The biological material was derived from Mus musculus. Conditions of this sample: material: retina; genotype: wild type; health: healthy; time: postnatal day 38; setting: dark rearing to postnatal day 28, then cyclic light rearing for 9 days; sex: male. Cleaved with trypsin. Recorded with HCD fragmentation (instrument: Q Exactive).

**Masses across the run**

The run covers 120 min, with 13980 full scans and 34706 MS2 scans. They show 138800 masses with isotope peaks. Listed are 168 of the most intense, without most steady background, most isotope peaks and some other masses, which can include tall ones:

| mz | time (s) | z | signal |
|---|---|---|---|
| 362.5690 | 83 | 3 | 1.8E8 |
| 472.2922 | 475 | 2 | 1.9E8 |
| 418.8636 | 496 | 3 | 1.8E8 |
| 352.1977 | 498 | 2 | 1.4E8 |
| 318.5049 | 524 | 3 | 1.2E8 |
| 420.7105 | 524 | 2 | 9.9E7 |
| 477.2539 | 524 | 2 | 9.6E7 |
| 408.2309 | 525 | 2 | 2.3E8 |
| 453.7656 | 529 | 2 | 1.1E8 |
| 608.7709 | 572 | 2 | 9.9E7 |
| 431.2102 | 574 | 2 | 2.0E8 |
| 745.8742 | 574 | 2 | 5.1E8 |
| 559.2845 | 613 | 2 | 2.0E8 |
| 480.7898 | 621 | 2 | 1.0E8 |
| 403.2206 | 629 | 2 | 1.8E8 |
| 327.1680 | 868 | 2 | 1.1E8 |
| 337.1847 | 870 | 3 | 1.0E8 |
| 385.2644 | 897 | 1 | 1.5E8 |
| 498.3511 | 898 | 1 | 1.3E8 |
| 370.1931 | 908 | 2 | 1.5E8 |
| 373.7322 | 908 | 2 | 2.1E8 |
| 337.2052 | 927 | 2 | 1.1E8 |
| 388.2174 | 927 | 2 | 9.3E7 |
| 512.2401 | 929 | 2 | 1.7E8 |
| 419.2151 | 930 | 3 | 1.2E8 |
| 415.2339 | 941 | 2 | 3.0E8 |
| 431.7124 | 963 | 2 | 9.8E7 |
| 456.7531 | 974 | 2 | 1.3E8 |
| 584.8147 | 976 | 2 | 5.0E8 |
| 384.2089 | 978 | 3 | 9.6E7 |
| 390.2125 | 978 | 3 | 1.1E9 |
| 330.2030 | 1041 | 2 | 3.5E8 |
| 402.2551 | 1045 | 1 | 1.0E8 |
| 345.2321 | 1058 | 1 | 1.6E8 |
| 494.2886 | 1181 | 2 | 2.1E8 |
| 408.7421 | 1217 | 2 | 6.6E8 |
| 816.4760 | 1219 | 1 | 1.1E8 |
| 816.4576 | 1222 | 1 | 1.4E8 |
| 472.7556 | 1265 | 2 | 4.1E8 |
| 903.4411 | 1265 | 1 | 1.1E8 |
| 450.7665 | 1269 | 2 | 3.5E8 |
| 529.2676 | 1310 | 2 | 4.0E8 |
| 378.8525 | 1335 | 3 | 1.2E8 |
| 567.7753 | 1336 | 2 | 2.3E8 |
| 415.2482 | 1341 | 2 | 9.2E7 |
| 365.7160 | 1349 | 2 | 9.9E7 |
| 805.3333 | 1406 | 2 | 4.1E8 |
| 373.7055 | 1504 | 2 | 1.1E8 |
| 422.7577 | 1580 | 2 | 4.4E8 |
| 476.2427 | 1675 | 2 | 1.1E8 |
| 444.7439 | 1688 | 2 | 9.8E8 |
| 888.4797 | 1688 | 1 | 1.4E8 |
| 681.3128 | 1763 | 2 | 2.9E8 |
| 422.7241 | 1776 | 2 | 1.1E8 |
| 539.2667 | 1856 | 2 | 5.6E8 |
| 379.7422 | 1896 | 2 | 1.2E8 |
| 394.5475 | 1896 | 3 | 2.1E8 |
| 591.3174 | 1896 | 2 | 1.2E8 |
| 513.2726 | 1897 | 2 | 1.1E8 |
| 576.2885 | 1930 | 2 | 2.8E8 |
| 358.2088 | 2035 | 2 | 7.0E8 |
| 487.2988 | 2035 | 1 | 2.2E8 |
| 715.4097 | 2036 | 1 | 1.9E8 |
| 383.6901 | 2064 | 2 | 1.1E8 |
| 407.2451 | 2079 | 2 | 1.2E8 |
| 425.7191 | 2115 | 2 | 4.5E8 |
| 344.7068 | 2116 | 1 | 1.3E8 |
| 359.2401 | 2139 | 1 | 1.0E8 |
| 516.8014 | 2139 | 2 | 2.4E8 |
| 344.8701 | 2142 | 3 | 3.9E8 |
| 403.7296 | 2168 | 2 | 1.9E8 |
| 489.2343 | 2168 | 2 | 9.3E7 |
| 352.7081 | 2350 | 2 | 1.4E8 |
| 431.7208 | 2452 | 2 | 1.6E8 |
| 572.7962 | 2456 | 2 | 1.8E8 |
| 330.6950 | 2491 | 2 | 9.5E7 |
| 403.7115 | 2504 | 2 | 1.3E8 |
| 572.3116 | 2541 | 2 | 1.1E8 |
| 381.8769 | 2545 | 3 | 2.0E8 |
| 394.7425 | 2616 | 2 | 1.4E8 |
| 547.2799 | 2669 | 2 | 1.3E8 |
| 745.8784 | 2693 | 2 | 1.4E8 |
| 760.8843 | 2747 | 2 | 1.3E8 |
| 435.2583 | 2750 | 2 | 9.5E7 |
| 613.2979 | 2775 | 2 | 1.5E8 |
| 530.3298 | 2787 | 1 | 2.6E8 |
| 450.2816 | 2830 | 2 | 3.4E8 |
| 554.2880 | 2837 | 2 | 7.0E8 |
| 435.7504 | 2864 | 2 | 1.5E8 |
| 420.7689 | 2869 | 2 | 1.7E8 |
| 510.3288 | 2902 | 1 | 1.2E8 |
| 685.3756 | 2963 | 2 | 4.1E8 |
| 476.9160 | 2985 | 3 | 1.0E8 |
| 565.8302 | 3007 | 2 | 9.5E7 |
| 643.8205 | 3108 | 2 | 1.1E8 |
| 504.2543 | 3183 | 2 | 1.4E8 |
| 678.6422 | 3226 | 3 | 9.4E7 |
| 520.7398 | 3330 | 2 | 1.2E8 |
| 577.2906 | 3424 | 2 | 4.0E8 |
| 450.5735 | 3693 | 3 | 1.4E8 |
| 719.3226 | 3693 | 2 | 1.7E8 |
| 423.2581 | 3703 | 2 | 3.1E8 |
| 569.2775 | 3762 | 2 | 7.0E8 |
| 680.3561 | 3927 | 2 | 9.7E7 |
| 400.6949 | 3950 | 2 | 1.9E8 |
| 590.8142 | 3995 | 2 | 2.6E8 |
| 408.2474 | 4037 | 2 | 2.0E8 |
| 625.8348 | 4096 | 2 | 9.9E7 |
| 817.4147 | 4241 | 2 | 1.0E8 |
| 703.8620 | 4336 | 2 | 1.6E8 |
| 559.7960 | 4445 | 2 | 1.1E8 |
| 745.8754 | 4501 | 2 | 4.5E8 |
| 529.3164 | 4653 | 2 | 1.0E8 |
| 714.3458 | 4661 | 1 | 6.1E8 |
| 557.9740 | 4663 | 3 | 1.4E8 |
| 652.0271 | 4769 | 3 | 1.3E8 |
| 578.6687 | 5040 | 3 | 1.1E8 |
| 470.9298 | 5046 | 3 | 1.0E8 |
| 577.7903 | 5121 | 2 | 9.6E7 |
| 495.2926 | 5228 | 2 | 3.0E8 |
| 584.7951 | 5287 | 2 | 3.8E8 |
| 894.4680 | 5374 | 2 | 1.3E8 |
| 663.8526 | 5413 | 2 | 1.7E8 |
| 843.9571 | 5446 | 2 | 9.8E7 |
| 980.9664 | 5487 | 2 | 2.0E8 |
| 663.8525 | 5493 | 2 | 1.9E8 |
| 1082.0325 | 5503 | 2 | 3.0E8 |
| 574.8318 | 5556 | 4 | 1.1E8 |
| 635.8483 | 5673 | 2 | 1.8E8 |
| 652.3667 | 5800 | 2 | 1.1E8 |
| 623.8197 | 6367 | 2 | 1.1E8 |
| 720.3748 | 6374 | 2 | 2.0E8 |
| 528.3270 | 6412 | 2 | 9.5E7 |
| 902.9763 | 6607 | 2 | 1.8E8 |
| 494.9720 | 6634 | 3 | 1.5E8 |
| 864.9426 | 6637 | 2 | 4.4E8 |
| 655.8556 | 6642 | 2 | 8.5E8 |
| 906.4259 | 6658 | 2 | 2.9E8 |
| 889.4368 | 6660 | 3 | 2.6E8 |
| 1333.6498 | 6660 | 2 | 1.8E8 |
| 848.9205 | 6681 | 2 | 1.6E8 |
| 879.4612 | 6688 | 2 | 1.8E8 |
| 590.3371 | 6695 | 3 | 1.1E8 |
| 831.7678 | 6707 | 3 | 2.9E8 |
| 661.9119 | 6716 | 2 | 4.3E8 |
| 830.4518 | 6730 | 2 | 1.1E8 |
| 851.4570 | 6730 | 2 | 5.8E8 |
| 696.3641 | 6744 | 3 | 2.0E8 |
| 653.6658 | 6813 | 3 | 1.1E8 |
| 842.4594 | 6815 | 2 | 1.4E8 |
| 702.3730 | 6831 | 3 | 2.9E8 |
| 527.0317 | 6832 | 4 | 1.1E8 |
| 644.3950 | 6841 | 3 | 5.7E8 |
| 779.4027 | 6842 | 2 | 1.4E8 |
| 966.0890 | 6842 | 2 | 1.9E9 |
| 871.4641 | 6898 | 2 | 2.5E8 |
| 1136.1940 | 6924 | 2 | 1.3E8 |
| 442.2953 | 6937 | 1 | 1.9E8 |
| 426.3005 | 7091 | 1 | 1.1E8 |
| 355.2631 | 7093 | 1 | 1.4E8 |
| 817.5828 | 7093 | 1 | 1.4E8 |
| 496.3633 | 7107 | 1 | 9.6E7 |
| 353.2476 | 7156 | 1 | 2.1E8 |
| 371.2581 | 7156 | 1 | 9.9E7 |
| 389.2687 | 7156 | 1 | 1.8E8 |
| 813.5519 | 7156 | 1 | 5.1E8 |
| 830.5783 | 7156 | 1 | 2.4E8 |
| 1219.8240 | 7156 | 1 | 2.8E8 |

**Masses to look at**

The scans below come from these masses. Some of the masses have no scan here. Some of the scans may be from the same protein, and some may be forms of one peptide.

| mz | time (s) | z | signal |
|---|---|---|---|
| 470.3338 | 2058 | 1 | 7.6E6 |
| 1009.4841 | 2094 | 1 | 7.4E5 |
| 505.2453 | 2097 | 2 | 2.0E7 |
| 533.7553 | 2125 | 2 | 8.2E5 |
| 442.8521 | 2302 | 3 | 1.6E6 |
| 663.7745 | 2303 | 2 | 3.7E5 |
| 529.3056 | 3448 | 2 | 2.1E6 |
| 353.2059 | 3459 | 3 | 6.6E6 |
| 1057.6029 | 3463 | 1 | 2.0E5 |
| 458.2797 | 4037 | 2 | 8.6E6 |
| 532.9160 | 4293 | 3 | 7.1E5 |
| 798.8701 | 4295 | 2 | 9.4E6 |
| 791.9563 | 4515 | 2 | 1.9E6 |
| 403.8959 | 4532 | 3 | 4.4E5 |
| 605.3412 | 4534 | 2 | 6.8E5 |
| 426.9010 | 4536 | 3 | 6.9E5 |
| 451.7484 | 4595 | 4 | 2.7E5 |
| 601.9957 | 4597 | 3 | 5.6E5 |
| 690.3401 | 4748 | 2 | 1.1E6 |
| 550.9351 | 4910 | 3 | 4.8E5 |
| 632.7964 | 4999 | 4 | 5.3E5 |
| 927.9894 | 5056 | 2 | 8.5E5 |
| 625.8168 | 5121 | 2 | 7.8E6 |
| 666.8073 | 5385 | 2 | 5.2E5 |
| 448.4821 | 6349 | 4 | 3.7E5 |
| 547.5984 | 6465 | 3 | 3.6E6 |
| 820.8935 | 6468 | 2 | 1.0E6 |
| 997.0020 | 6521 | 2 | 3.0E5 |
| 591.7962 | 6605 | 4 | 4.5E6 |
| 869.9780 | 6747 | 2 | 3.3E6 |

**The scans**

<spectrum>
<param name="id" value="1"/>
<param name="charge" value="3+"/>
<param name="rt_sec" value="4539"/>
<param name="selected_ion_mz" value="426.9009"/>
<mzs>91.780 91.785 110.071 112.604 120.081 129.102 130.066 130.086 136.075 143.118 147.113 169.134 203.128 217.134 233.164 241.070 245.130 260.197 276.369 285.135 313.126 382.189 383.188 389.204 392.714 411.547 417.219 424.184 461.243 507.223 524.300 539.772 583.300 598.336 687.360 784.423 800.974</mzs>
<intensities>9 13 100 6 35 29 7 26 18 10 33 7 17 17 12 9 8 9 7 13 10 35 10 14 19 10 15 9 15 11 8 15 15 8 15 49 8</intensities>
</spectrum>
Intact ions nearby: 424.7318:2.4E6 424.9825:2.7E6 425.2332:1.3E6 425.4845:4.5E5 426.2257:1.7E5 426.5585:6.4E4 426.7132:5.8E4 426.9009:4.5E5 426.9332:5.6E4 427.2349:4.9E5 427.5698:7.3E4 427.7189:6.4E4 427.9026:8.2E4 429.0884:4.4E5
Possible sequences:
1. IPFHPYYTIK - 99%
Explained peaks: imm H 110.07 | imm F 120.08 | y1-H2O 129.10 | y1-NH3 130.09 | imm Y 136.08 | y1 147.11 | PF-CO internal 217.13 | PF internal 245.13 | y2 260.20 | FH internal 285.14 | y9^3 389.20 | y6^2 392.71 | PYY internal 424.18 | y7^2 461.24 | y4 524.30 | y9^2 583.30 | y5 687.36 | y6 784.42

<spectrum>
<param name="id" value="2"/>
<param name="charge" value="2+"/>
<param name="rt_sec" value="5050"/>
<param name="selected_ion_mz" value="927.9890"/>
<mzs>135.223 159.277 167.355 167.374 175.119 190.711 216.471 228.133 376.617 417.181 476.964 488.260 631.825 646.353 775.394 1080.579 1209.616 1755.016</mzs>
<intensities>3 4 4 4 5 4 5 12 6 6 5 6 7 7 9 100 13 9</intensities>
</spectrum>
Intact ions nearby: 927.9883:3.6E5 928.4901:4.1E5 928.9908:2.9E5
Possible sequences:
1. VQFSALEPGPGPSAQTIR - 60%
Explained peaks: y1 175.12 | b2 228.13 | b6 646.35 | b7 775.39 | y11 1080.58 | y12 1209.62

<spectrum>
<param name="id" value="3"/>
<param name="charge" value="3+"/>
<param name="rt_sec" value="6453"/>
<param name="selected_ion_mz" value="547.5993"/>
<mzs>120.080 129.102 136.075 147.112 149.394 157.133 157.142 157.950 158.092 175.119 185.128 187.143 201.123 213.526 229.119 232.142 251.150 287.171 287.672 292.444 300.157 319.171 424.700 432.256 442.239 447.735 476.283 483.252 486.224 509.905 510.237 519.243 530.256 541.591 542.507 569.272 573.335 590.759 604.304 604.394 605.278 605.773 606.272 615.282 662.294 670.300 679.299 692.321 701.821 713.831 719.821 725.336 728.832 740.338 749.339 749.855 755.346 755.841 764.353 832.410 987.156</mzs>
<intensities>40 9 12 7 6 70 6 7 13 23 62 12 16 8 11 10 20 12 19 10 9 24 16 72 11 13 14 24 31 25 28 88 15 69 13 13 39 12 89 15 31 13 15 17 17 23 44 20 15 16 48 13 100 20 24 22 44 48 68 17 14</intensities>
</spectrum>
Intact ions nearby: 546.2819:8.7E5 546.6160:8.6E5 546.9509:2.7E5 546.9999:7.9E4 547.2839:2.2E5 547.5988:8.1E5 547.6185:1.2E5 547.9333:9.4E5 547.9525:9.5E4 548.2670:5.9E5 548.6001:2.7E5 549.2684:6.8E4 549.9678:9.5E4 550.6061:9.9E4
Possible sequences:
1. LAVEALSSLDGDLSGR with a calcium ion in place of two protons (+37.947 Da); the site is not settled - 90%
Explained peaks: a2 157.13 | y1-NH3 158.09 | y1 175.12 | b2 185.13 | LS internal 201.12 | LD internal 229.12 | y2 232.14 | y3 319.17 | y4 432.26 | y14^3 486.22 | y15^3 509.91 | y15^3 M+1 510.24 | y5-NH3 530.26 | precursor-H2O^3 541.59 | y6 604.30 | y13^2 679.30 | y14-H2O^2 719.82 | y14^2 728.83 | y15-H2O^2 755.35 | y15-NH3^2 755.84 | y15^2 764.35 | y8 832.41

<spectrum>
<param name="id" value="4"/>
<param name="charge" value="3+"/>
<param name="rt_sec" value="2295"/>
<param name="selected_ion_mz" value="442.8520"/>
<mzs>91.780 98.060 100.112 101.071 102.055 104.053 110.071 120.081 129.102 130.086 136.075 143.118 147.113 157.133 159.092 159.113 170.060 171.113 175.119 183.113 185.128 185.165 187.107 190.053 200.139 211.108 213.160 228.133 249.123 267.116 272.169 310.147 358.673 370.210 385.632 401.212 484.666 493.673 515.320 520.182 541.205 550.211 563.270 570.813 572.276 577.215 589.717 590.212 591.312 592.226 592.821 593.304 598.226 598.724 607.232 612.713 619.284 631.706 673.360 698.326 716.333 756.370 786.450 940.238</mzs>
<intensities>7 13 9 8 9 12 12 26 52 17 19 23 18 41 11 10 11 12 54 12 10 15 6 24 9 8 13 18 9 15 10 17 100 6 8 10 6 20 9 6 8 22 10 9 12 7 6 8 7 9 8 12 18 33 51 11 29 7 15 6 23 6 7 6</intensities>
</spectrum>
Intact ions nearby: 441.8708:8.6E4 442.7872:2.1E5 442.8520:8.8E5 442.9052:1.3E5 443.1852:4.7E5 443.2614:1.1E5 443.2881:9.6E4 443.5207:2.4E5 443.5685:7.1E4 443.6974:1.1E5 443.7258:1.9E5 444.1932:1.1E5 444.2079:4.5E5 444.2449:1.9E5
Possible sequences:
1. INISEGNC(+57.02)PER plus a calcium ion in place of two protons (+37.947 Da), site not determined - 90%
Explained peaks: imm E 102.06 | y1 175.12 | a2 200.14 | b2-NH3 211.11 | b2 228.13 | y3 401.21 | y8-H2O^2 484.67 | y8^2 493.67 | y9-H2O^2 541.21 | y9^2 550.21 | y10-H2O^2 598.23 | y10-NH3^2 598.72 | y10^2 607.23

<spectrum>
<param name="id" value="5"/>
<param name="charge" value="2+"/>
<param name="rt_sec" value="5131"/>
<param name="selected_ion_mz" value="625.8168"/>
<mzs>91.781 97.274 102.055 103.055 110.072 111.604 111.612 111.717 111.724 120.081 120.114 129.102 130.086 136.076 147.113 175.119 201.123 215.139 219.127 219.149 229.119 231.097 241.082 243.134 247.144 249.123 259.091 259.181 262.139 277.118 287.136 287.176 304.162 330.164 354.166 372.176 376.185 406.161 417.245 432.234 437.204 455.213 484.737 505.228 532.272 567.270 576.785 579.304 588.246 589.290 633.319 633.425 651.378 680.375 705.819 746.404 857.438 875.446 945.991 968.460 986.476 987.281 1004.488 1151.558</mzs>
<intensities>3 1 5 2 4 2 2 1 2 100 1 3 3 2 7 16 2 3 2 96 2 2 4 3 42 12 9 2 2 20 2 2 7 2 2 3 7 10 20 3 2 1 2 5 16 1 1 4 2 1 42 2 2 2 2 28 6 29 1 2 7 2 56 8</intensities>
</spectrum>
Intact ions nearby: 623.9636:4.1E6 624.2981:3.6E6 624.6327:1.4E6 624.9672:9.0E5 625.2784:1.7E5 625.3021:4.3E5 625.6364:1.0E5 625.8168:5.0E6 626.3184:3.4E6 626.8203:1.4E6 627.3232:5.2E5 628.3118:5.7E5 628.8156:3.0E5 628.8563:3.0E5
Possible sequences:
1. VFEELTDIER - 99%
Explained peaks: imm E 102.06 | imm F 120.08 | y1 175.12 | DI-CO internal 201.12 | LT internal 215.14 | a2 219.15 | DI internal 229.12 | EE-CO internal 231.10 | EE-H2O internal 241.08 | EL internal 243.13 | b2 247.14 | FE-CO internal 249.12 | EE internal 259.09 | FE internal 277.12 | y2-NH3 287.14 | y2 304.16 | LTD internal 330.16 | EEL-H2O internal 354.17 | EEL internal 372.18 | b3 376.19 | FEE internal 406.16 | y3 417.25 | b4 505.23 | y4 532.27 | y5 633.32 | y6 746.40 | y7-H2O 857.44 | y7 875.45 | y8-H2O 986.48 | y8 1004.49 | y9 1151.56

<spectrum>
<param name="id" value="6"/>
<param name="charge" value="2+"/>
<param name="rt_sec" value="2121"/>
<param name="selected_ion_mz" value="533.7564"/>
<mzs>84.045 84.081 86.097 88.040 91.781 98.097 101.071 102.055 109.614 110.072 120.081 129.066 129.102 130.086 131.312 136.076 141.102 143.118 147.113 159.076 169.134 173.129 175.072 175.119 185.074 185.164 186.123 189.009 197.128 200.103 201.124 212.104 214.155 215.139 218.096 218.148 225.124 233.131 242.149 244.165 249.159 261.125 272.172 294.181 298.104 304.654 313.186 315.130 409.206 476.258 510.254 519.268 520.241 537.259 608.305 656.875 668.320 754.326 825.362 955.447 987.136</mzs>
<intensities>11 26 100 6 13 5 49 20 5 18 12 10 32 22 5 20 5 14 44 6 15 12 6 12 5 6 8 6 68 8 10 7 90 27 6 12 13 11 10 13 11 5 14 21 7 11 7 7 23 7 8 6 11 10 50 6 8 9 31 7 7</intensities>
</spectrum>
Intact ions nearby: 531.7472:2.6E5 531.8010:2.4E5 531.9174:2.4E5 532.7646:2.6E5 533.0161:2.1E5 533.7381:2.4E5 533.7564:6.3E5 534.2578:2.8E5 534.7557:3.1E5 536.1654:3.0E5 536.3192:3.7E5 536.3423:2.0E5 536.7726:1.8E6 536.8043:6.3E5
Possible sequences:
1. (+57.02)-ALADEYEAK - 85%
Explained peaks: imm E-H2O 84.05 | imm K-NH3 84.08 | imm L/I 86.10 | imm D 88.04 | a1 101.07 | imm E 102.06 | b1 129.07 | y1-H2O 129.10 | y1-NH3 130.09 | imm Y 136.08 | y1 147.11 | y2-NH3 201.12 | a2 214.16 | y2 218.15 | b2 242.15 | b3 313.19 | y4 510.25 | y6 754.33 | y7 825.36

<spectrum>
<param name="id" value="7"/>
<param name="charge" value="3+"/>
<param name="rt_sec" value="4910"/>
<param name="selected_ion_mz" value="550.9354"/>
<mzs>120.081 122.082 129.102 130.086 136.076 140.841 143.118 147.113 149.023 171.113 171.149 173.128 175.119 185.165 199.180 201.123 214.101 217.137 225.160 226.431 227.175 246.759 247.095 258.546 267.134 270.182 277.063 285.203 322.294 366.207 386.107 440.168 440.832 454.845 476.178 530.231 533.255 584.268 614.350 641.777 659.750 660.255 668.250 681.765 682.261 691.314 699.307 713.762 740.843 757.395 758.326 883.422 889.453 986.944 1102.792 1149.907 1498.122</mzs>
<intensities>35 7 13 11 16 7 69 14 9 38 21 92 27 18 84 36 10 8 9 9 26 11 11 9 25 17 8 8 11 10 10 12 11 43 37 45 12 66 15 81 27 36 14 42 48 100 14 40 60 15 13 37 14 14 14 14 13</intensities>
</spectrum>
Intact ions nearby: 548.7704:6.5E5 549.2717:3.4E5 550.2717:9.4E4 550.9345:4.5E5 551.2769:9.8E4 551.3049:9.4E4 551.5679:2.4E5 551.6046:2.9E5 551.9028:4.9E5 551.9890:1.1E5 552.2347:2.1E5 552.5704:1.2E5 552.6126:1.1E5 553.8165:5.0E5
Possible sequences:
1. GLVVDMNGFEEERR - 90%
Explained peaks: imm F 120.08 | a2 143.12 | b2 171.11 | y1 175.12 | b3 270.18 | y9^2 584.27 | y10^2 641.78 | y11^2 691.31 | y12^2 740.84

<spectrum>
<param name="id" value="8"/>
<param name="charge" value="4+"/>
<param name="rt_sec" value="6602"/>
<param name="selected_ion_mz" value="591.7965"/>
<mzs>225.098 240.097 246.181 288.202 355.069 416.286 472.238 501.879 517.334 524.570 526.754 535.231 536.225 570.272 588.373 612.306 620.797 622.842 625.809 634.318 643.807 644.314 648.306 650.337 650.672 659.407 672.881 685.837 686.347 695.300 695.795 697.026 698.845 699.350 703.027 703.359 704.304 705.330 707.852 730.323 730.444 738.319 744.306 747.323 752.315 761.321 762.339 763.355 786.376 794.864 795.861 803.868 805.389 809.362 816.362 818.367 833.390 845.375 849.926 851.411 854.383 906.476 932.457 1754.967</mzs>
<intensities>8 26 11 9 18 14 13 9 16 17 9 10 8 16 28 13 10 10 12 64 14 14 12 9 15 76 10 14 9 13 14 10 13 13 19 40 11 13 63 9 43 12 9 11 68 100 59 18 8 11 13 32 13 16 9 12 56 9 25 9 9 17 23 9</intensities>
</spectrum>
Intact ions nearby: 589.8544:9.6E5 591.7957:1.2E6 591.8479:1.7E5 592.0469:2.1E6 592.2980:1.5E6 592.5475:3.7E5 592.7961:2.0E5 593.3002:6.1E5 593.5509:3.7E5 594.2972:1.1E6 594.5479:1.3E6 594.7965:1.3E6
Possible sequences: no confident match

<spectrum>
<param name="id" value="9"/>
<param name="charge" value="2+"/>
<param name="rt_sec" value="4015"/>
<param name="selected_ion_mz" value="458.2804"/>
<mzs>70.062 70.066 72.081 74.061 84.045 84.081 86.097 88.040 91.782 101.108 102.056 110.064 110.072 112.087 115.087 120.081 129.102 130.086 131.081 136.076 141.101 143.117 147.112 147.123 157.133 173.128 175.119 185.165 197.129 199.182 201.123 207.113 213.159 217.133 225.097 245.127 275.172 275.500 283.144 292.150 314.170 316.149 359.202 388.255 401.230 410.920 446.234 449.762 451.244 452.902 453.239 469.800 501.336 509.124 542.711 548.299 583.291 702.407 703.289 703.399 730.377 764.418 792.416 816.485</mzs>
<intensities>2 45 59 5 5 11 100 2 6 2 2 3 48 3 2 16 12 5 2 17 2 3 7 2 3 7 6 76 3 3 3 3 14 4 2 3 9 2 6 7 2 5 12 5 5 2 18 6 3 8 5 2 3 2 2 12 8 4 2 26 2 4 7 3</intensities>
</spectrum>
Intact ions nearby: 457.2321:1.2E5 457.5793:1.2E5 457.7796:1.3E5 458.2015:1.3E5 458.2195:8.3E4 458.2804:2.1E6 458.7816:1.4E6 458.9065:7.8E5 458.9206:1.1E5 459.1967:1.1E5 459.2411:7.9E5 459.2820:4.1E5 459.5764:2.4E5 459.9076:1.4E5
Possible sequences:
1. VISDLLGAK - 99%
Explained peaks: imm V 72.08 | imm K-NH3 84.08 | imm L/I 86.10 | imm D 88.04 | imm K 101.11 | y1-H2O 129.10 | y1-NH3 130.09 | y1 147.11 | a2 185.17 | y2-NH3 201.12 | b2 213.16 | y3 275.17 | ISD internal 316.15 | y4 388.26 | precursor-NH3^2 449.76 | y5 501.34 | y7 703.40 | y8 816.49
Probable second peptide in the scan: RPFFPFHSPSR [z=3] - y1 175.12 | y3 359.20 | b3 401.23 | y4 446.23 | b4 548.30 | y5 583.29 | b6 792.42

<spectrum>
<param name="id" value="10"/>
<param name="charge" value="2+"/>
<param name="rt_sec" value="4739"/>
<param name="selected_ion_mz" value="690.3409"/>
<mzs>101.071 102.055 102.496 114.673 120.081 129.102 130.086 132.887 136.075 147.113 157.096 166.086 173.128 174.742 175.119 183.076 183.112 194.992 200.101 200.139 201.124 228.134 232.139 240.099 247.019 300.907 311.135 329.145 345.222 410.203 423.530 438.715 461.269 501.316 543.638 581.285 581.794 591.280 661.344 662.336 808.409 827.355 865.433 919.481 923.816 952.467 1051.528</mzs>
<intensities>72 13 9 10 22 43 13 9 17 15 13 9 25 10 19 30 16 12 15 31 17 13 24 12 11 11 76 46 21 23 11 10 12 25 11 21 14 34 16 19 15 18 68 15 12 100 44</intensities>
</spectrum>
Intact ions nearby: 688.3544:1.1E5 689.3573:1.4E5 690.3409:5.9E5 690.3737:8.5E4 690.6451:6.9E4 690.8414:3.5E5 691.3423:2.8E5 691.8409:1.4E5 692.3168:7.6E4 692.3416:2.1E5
Possible sequences:
1. EAQVSGFC(+57.02)GVLGR - 99%
Explained peaks: imm Q 101.07 | a1 102.06 | imm F 120.08 | GV-CO internal 129.10 | GV internal 157.10 | y1 175.12 | b2-H2O 183.08 | AQ internal 200.10 | QV-CO internal 200.14 | QV internal 228.13 | y2 232.14 | b3-H2O 311.14 | b3 329.15 | y3 345.22 | b4-H2O 410.20 | y5 501.32 | y11-H2O^2 581.29 | y11-NH3^2 581.79 | y6 661.34 | y7 808.41 | y8 865.43 | y9 952.47 | y10 1051.53

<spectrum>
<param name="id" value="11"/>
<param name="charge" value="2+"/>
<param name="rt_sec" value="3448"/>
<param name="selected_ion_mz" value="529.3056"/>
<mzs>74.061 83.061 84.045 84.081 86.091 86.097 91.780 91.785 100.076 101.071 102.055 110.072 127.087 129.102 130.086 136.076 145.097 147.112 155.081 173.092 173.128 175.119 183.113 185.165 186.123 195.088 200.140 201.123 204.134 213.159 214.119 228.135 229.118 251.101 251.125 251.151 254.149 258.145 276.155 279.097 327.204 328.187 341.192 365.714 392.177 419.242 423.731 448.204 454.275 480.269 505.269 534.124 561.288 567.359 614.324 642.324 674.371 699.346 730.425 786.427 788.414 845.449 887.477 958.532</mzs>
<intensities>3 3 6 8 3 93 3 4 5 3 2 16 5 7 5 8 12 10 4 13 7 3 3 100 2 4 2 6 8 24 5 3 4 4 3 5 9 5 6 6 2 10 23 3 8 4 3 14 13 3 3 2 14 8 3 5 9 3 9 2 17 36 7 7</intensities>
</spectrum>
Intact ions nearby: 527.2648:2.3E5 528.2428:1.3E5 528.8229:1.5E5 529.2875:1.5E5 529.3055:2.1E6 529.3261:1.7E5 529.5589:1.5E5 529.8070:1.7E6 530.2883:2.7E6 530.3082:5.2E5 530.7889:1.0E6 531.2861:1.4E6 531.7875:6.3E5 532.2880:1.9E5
Possible sequences:
1. VIDYILHGK - 99%
Explained peaks: imm K-NH3 84.08 | imm L/I 86.10 | imm H 110.07 | y1-H2O 129.10 | y1-NH3 130.09 | imm Y 136.08 | y1 147.11 | a2 185.17 | y2-H2O 186.12 | HG internal 195.09 | ID-CO internal 201.12 | y2 204.13 | b2 213.16 | ID internal 229.12 | DY-CO internal 251.10 | LH internal 251.15 | DY internal 279.10 | b3 328.19 | y3 341.19 | y6^2 365.71 | IDY internal 392.18 | y4 454.28 | y5 567.36 | y6 730.43 | y7 845.45 | y8 958.53
Probable second peptide in the scan: ATVNLLGDEK [z=2] - b2 173.09 | y2 276.16 | y4 448.20 | y5 561.29 | y6 674.37 | y7 788.41 | y8 887.48

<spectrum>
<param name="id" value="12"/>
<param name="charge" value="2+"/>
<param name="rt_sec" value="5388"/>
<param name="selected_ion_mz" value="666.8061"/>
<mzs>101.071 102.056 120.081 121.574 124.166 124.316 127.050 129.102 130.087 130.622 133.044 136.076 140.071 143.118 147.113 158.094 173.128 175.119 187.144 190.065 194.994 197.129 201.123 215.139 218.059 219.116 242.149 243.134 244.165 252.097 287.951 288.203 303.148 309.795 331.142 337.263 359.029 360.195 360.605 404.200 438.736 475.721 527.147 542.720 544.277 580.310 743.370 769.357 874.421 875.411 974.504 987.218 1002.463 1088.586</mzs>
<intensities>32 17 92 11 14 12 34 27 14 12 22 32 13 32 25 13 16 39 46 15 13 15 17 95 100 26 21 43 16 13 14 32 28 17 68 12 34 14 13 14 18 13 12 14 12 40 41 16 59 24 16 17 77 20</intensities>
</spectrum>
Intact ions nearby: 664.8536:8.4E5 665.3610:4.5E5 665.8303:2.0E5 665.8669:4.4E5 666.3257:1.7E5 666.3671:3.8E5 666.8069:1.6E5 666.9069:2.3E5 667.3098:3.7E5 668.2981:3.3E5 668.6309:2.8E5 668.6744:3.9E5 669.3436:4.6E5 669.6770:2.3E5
Possible sequences:
1. C(+57.02)GIQMYYELR - 99%
Explained peaks: imm Q 101.07 | imm E 102.06 | a1 133.04 | imm Y 136.08 | y1-NH3 158.09 | y1 175.12 | a2 190.07 | b2 218.06 | y2 288.20 | a3 303.15 | b3 331.14 | y4 580.31 | y5 743.37 | y6 874.42 | y7 1002.46

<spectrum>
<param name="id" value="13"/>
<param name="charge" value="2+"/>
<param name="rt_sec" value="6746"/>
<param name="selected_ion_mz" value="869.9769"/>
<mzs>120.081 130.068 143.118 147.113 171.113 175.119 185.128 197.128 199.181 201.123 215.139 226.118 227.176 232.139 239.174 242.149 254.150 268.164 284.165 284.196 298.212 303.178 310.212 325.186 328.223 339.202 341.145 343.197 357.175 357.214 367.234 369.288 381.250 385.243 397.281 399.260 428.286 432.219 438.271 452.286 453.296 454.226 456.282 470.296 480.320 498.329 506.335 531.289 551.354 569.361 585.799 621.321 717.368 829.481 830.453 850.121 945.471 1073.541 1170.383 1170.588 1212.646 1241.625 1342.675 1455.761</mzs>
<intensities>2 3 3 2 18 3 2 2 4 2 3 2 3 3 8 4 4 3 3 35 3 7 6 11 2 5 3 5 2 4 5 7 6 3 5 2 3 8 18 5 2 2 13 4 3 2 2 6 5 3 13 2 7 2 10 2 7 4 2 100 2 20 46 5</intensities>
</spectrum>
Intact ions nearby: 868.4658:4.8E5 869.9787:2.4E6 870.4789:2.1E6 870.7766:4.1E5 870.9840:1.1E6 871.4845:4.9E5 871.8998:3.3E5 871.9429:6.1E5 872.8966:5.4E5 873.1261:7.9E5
Possible sequences:
1. VALITAPQDLWVEAGR - 99%
Explained peaks: a2 143.12 | b2 171.11 | y1 175.12 | AL internal 185.13 | IT-H2O internal 197.13 | LI-CO internal 199.18 | IT internal 215.14 | PQ internal 226.12 | LI internal 227.18 | y2 232.14 | b3 284.20 | ALI internal 298.21 | y3 303.18 | LIT-H2O internal 310.21 | LIT internal 328.22 | PQD internal 341.15 | QDL internal 357.18 | a4 369.29 | b4 397.28 | ALIT internal 399.26 | y4 432.22 | PQDL internal 454.23 | b5-H2O 480.32 | b5 498.33 | y5 531.29 | b6-H2O 551.35 | b6 569.36 | y10^2 585.80 | y11^2 621.32 | y6 717.37 | y7 830.45 | y8 945.47 | y9 1073.54 | y10 1170.59 | y11 1241.63 | y12 1342.68 | y13 1455.76

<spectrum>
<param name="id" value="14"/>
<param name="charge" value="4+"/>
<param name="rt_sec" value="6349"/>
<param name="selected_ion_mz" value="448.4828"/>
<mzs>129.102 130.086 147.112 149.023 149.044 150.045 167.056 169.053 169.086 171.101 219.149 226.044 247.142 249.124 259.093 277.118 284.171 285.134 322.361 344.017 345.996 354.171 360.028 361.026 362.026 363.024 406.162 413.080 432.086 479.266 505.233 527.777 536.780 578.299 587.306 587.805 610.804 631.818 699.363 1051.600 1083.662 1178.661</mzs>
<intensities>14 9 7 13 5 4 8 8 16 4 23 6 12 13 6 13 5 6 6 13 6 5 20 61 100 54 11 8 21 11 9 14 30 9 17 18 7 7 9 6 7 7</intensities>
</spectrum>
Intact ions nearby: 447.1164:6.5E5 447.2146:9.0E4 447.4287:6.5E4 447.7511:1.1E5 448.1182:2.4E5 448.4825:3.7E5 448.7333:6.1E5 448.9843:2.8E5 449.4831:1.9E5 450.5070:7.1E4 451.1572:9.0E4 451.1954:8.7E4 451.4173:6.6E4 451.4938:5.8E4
Possible sequences:
1. VFEELTDIERQFHK - 99%
Explained peaks: y1-H2O 129.10 | y1-NH3 130.09 | y1 147.11 | a2 219.15 | b2 247.14 | y2 284.17 | FEE internal 406.16 | y7^2 479.27 | b4 505.23 | y8-H2O^2 527.78 | y8^2 536.78 | y9-H2O^2 578.30 | y9^2 587.31 | y9^2 M+1 587.81 | y11-H2O^2 699.36

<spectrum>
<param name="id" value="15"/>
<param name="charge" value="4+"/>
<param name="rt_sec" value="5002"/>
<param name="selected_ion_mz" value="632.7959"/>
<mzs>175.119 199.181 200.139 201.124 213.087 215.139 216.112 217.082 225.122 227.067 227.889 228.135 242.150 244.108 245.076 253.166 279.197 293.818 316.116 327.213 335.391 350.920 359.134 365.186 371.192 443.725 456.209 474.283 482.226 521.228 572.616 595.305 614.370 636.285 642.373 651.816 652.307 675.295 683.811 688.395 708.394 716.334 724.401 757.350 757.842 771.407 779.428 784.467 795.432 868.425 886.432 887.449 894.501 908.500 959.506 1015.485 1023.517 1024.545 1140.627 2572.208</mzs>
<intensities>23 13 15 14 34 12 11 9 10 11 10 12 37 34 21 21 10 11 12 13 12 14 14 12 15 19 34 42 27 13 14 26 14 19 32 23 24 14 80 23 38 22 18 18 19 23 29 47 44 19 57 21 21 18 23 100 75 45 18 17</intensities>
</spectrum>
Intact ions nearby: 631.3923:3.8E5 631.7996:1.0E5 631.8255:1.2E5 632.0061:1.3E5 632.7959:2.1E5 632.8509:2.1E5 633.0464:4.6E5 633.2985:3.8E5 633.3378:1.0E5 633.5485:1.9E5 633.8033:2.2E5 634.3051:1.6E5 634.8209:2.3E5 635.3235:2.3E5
Possible sequences:
1. (+57.02)-LRFPAEDEFPDLSSHNNHM(+15.99)AK - 40%
Explained peaks: y2-H2O 200.14 | y2-NH3 201.12 | AED internal 316.12 | b2 327.21 | y3 365.19 | b7^2 443.73 | y12^3 456.21 | b3 474.28 | y9^2 521.23 | b5 642.37 | y12-CH4SO^2 651.82 | y12-NH3^2 675.30 | y12^2 683.81 | y13^2 757.35 | b6 771.41 | b7-H2O 868.43 | b7 886.43 | b8 1015.49

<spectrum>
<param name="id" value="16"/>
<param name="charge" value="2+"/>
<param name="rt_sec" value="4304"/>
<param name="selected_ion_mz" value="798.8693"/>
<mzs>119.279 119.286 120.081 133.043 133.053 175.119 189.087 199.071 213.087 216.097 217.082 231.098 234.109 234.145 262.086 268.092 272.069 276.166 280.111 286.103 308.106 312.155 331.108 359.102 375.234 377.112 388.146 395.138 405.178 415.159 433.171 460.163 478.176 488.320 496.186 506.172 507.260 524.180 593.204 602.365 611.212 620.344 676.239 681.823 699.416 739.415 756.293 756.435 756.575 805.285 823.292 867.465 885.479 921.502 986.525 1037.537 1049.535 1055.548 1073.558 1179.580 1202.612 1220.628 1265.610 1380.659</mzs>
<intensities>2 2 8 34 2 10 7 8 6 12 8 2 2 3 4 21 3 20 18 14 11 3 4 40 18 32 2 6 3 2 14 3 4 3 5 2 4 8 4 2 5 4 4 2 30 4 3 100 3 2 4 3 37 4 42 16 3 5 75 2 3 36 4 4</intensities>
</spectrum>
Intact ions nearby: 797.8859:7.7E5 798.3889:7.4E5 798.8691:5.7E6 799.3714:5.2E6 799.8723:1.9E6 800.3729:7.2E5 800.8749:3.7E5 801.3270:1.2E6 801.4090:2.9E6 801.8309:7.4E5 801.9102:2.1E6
Possible sequences:
1. DTC(+57.02)FSTEGPNLVTR - 99%
Explained peaks: imm F 120.08 | imm C(cam) 133.04 | y1 175.12 | a2 189.09 | b2-H2O 199.07 | b2 217.08 | TC(+57.02) internal 262.09 | y2 276.17 | C(+57.02)F-CO internal 280.11 | C(+57.02)F internal 308.11 | b3-H2O 359.10 | y3 375.23 | b3 377.11 | C(+57.02)FS internal 395.14 | y4 488.32 | a4 496.19 | b4-H2O 506.17 | b4 524.18 | b5-H2O 593.20 | y5 602.37 | b5 611.21 | y12-H2O^2 681.82 | y6 699.42 | y7-NH3 739.42 | y7 756.44 | b7-H2O 823.29 | y8-H2O 867.47 | y8 885.48 | y9 986.53 | y10-H2O 1055.55 | y10 1073.56 | y11-H2O 1202.61 | y11 1220.63 | y12 1380.66
Probable second peptide in the scan: ETVSEESNVLC(+57.02)LSK [z=2] - b2 231.10 | y2 234.15 | y4 507.26 | y5 620.34 | y9 1049.54 | y11 1265.61

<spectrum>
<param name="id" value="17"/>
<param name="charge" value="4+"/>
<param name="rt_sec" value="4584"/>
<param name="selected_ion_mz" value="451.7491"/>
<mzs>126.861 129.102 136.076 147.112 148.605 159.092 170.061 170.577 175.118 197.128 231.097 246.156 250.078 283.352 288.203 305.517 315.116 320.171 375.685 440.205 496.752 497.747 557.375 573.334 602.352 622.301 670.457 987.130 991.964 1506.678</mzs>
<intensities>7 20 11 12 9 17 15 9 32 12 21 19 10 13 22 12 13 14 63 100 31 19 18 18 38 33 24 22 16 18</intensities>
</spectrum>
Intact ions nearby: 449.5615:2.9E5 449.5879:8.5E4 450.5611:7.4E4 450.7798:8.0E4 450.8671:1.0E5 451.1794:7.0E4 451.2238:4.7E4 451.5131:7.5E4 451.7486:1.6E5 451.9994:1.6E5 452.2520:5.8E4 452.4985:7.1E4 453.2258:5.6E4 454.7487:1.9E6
Possible sequences:
1. RAQEHQELPLDLNLK - 90%
Explained peaks: y1-H2O 129.10 | y1 147.11 | b6^2 375.69 | b7^2 440.21 | b8^2 496.75 | y5 602.35 | b5 622.30

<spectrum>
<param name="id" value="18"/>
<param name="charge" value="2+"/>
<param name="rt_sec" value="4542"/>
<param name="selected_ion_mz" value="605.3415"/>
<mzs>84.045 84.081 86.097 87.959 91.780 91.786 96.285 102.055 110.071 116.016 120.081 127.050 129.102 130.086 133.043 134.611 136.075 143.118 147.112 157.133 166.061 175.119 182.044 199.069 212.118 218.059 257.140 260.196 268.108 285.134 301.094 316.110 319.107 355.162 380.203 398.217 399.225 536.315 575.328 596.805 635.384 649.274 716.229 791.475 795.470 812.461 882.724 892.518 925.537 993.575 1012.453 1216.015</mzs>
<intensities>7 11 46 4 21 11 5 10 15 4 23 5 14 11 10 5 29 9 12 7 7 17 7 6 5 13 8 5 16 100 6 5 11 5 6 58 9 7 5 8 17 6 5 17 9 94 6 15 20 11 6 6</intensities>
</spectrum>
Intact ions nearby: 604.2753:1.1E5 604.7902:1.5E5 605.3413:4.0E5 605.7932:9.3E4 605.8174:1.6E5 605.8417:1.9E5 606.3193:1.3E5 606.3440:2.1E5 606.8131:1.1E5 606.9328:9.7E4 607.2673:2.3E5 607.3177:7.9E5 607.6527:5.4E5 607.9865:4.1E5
Possible sequences:
1. FHIPQEALVR - 90%
Explained peaks: imm E-H2O 84.05 | imm L/I 86.10 | imm E 102.06 | imm H 110.07 | imm F 120.08 | y1 175.12 | a2 257.14 | b2 285.13 | PQE internal 355.16 | b3-H2O 380.20 | b3 398.22 | y7 812.46 | y8 925.54

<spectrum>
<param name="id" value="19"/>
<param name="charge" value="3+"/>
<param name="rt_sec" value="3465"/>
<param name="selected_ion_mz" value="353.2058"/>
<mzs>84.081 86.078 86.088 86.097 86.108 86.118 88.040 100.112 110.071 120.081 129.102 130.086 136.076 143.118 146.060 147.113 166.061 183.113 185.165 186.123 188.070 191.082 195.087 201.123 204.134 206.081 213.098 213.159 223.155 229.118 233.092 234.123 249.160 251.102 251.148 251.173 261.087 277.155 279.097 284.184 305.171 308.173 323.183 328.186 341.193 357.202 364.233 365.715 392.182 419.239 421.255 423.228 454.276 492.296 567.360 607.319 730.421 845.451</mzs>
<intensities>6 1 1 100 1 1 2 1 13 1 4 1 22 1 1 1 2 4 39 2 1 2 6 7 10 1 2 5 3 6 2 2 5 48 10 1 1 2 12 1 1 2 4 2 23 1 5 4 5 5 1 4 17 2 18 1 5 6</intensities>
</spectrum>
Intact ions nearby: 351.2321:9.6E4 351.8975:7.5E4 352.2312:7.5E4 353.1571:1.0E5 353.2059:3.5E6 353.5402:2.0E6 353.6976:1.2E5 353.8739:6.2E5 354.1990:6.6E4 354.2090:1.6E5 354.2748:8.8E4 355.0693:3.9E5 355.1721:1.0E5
Same neutral mass as scan 11, at another charge and at about the same time. Recurring here: scan 11's y1, y2, y3, y4, y5, y6, y6^2 and y7.
Possible sequences:
1. VIDYILHGK - 99%
Explained peaks: imm K-NH3 84.08 | imm L/I 86.10 | imm D 88.04 | imm H 110.07 | y1-H2O 129.10 | y1-NH3 130.09 | imm Y 136.08 | y1 147.11 | a2 185.17 | y2-H2O 186.12 | HG internal 195.09 | ID-CO internal 201.12 | y2 204.13 | b2 213.16 | LH-CO internal 223.16 | ID internal 229.12 | YI-CO internal 249.16 | DY-CO internal 251.10 | LH internal 251.15 | YI internal 277.16 | DY internal 279.10 | y5^2 284.18 | LHG internal 308.17 | y3-H2O 323.18 | b3 328.19 | y3 341.19 | y6-NH3^2 357.20 | ILH internal 364.23 | y6^2 365.72 | IDY internal 392.18 | ILHG internal 421.26 | y7^2 423.23 | y4 454.28 | y5 567.36 | y6 730.42 | y7 845.45

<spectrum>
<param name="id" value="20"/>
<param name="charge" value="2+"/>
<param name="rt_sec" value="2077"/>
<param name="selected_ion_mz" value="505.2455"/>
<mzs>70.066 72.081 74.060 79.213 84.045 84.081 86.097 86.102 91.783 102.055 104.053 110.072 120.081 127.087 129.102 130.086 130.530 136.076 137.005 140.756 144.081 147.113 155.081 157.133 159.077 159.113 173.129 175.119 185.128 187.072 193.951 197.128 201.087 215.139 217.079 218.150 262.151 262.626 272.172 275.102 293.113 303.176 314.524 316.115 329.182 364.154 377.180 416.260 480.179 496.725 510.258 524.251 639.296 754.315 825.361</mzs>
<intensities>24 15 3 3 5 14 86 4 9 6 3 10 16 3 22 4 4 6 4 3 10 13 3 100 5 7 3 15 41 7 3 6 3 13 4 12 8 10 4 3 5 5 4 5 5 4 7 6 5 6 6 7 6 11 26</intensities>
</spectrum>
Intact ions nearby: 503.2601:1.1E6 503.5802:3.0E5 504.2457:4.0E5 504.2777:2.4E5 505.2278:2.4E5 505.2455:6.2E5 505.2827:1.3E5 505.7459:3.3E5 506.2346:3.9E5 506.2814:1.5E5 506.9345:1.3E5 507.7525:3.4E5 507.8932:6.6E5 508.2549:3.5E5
Against scan 6, this peptide measures about 57.02 Da lighter. Recurring here: that scan's y1, y2, y4 and y7. Shifted by that mass: scan 6's b2 to 185.13.
Possible sequences:
1. ALADEYEAK - 99%
Explained peaks: imm E-H2O 84.05 | imm K-NH3 84.08 | imm L/I 86.10 | imm E 102.06 | y1-H2O 129.10 | y1-NH3 130.09 | imm Y 136.08 | y1 147.11 | a2 157.13 | AD-CO internal 159.08 | b2 185.13 | AD internal 187.07 | EA internal 201.09 | y2 218.15 | EY-H2O internal 275.10 | EY internal 293.11 | ADE internal 316.12 | y3-H2O 329.18 | y4 510.26 | y5 639.30 | y7 825.36

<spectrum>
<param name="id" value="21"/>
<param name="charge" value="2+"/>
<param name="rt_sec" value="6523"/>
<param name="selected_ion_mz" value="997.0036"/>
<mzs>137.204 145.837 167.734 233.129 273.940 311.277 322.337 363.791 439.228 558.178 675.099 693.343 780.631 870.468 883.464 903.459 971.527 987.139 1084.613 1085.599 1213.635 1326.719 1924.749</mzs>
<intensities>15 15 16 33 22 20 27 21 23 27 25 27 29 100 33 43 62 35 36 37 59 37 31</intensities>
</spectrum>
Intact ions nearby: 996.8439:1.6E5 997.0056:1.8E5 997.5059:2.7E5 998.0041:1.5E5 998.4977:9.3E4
Possible sequences:
1. STPYAM(+15.99)LELTPEEVIQR - 90%
Explained peaks: y7 870.47 | y8 971.53 | y9 1084.61 | y10 1213.64 | y11 1326.72

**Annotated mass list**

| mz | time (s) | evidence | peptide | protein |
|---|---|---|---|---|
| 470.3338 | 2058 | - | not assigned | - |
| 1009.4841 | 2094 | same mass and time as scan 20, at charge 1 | ALADEYEAK | Pde6a (or a close relative) |
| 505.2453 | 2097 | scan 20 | ALADEYEAK | Pde6a (or a close relative) |
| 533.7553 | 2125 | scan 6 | (+57.02)-ALADEYEAK | Pde6a (or a close relative) |
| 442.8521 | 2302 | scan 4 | INISEGNC(+57.02)PER, carrying a calcium ion in place of two protons (+37.947 Da) at an undetermined site | Pcbp1 (or a close relative) |
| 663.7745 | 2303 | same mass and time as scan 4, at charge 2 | INISEGNC(+57.02)PER, carrying a calcium ion in place of two protons (+37.947 Da) at an undetermined site | Pcbp1 (or a close relative) |
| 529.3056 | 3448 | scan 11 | VIDYILHGK | Pde6a (or a close relative) |
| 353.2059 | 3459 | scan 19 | VIDYILHGK | Pde6a (or a close relative) |
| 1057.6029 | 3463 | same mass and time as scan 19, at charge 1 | VIDYILHGK | Pde6a (or a close relative) |
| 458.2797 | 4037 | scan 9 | VISDLLGAK | Pde6a |
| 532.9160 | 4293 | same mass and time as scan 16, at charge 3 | DTC(+57.02)FSTEGPNLVTR | Alb |
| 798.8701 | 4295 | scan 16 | DTC(+57.02)FSTEGPNLVTR | Alb |
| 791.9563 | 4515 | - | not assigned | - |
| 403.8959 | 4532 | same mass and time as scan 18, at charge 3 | FHIPQEALVR | Pde6a |
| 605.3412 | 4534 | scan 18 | FHIPQEALVR | Pde6a |
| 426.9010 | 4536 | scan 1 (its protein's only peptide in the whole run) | IPFHPYYTIK | Mt-Cyb (rests on one peptide) |
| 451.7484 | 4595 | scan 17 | RAQEHQELPLDLNLK | Gucy2e |
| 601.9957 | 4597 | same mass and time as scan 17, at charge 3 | RAQEHQELPLDLNLK | Gucy2e |
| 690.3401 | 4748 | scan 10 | EAQVSGFC(+57.02)GVLGR | Gucy2e |
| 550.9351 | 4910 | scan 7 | GLVVDMNGFEEERR | Aars1 |
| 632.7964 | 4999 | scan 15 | (+57.02)-LRFPAEDEFPDLSSHNNHM(+15.99)AK (only a guess) | Ckb, if the peptide is right |
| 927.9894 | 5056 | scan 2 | VQFSALEPGPGPSAQTIR (uncertain) | Arr3, if the peptide is right |
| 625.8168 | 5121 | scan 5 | VFEELTDIER | Pde6a (or a close relative) |
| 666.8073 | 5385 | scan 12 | C(+57.02)GIQMYYELR | Pde6a |
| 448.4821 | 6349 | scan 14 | VFEELTDIERQFHK | Pde6a (or a close relative) |
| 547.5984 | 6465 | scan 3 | LAVEALSSLDGDLSGR plus a calcium ion in place of two protons (+37.947 Da), site not determined | Ckb |
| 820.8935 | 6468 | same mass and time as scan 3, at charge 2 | LAVEALSSLDGDLSGR plus a calcium ion in place of two protons (+37.947 Da), site not determined | Ckb |
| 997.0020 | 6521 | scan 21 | STPYAM(+15.99)LELTPEEVIQR | Gucy2e |
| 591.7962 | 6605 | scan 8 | not assigned | - |
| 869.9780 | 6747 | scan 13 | VALITAPQDLWVEAGR | Gucy2e |

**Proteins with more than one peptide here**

- Scans 5, 6, 9, 11, 12, 14, 18, 19 and 20: 7 peptides of Rod cGMP-specific 3',5'-cyclic phosphodiesterase subunit alpha (Pde6a, P27664). These scans cover residues 32-40, 248-261, 318-326, 521-530, 535-544 and 811-819 of its 859 residues. 4 of the peptides could also come from a close relative.
- Scans 10, 13, 17 and 21: 4 peptides of Retinal guanylyl cyclase 1 (Gucy2e, P52785). These scans cover residues 187-202, 330-344, 387-399 and 746-762 of its 1108 residues.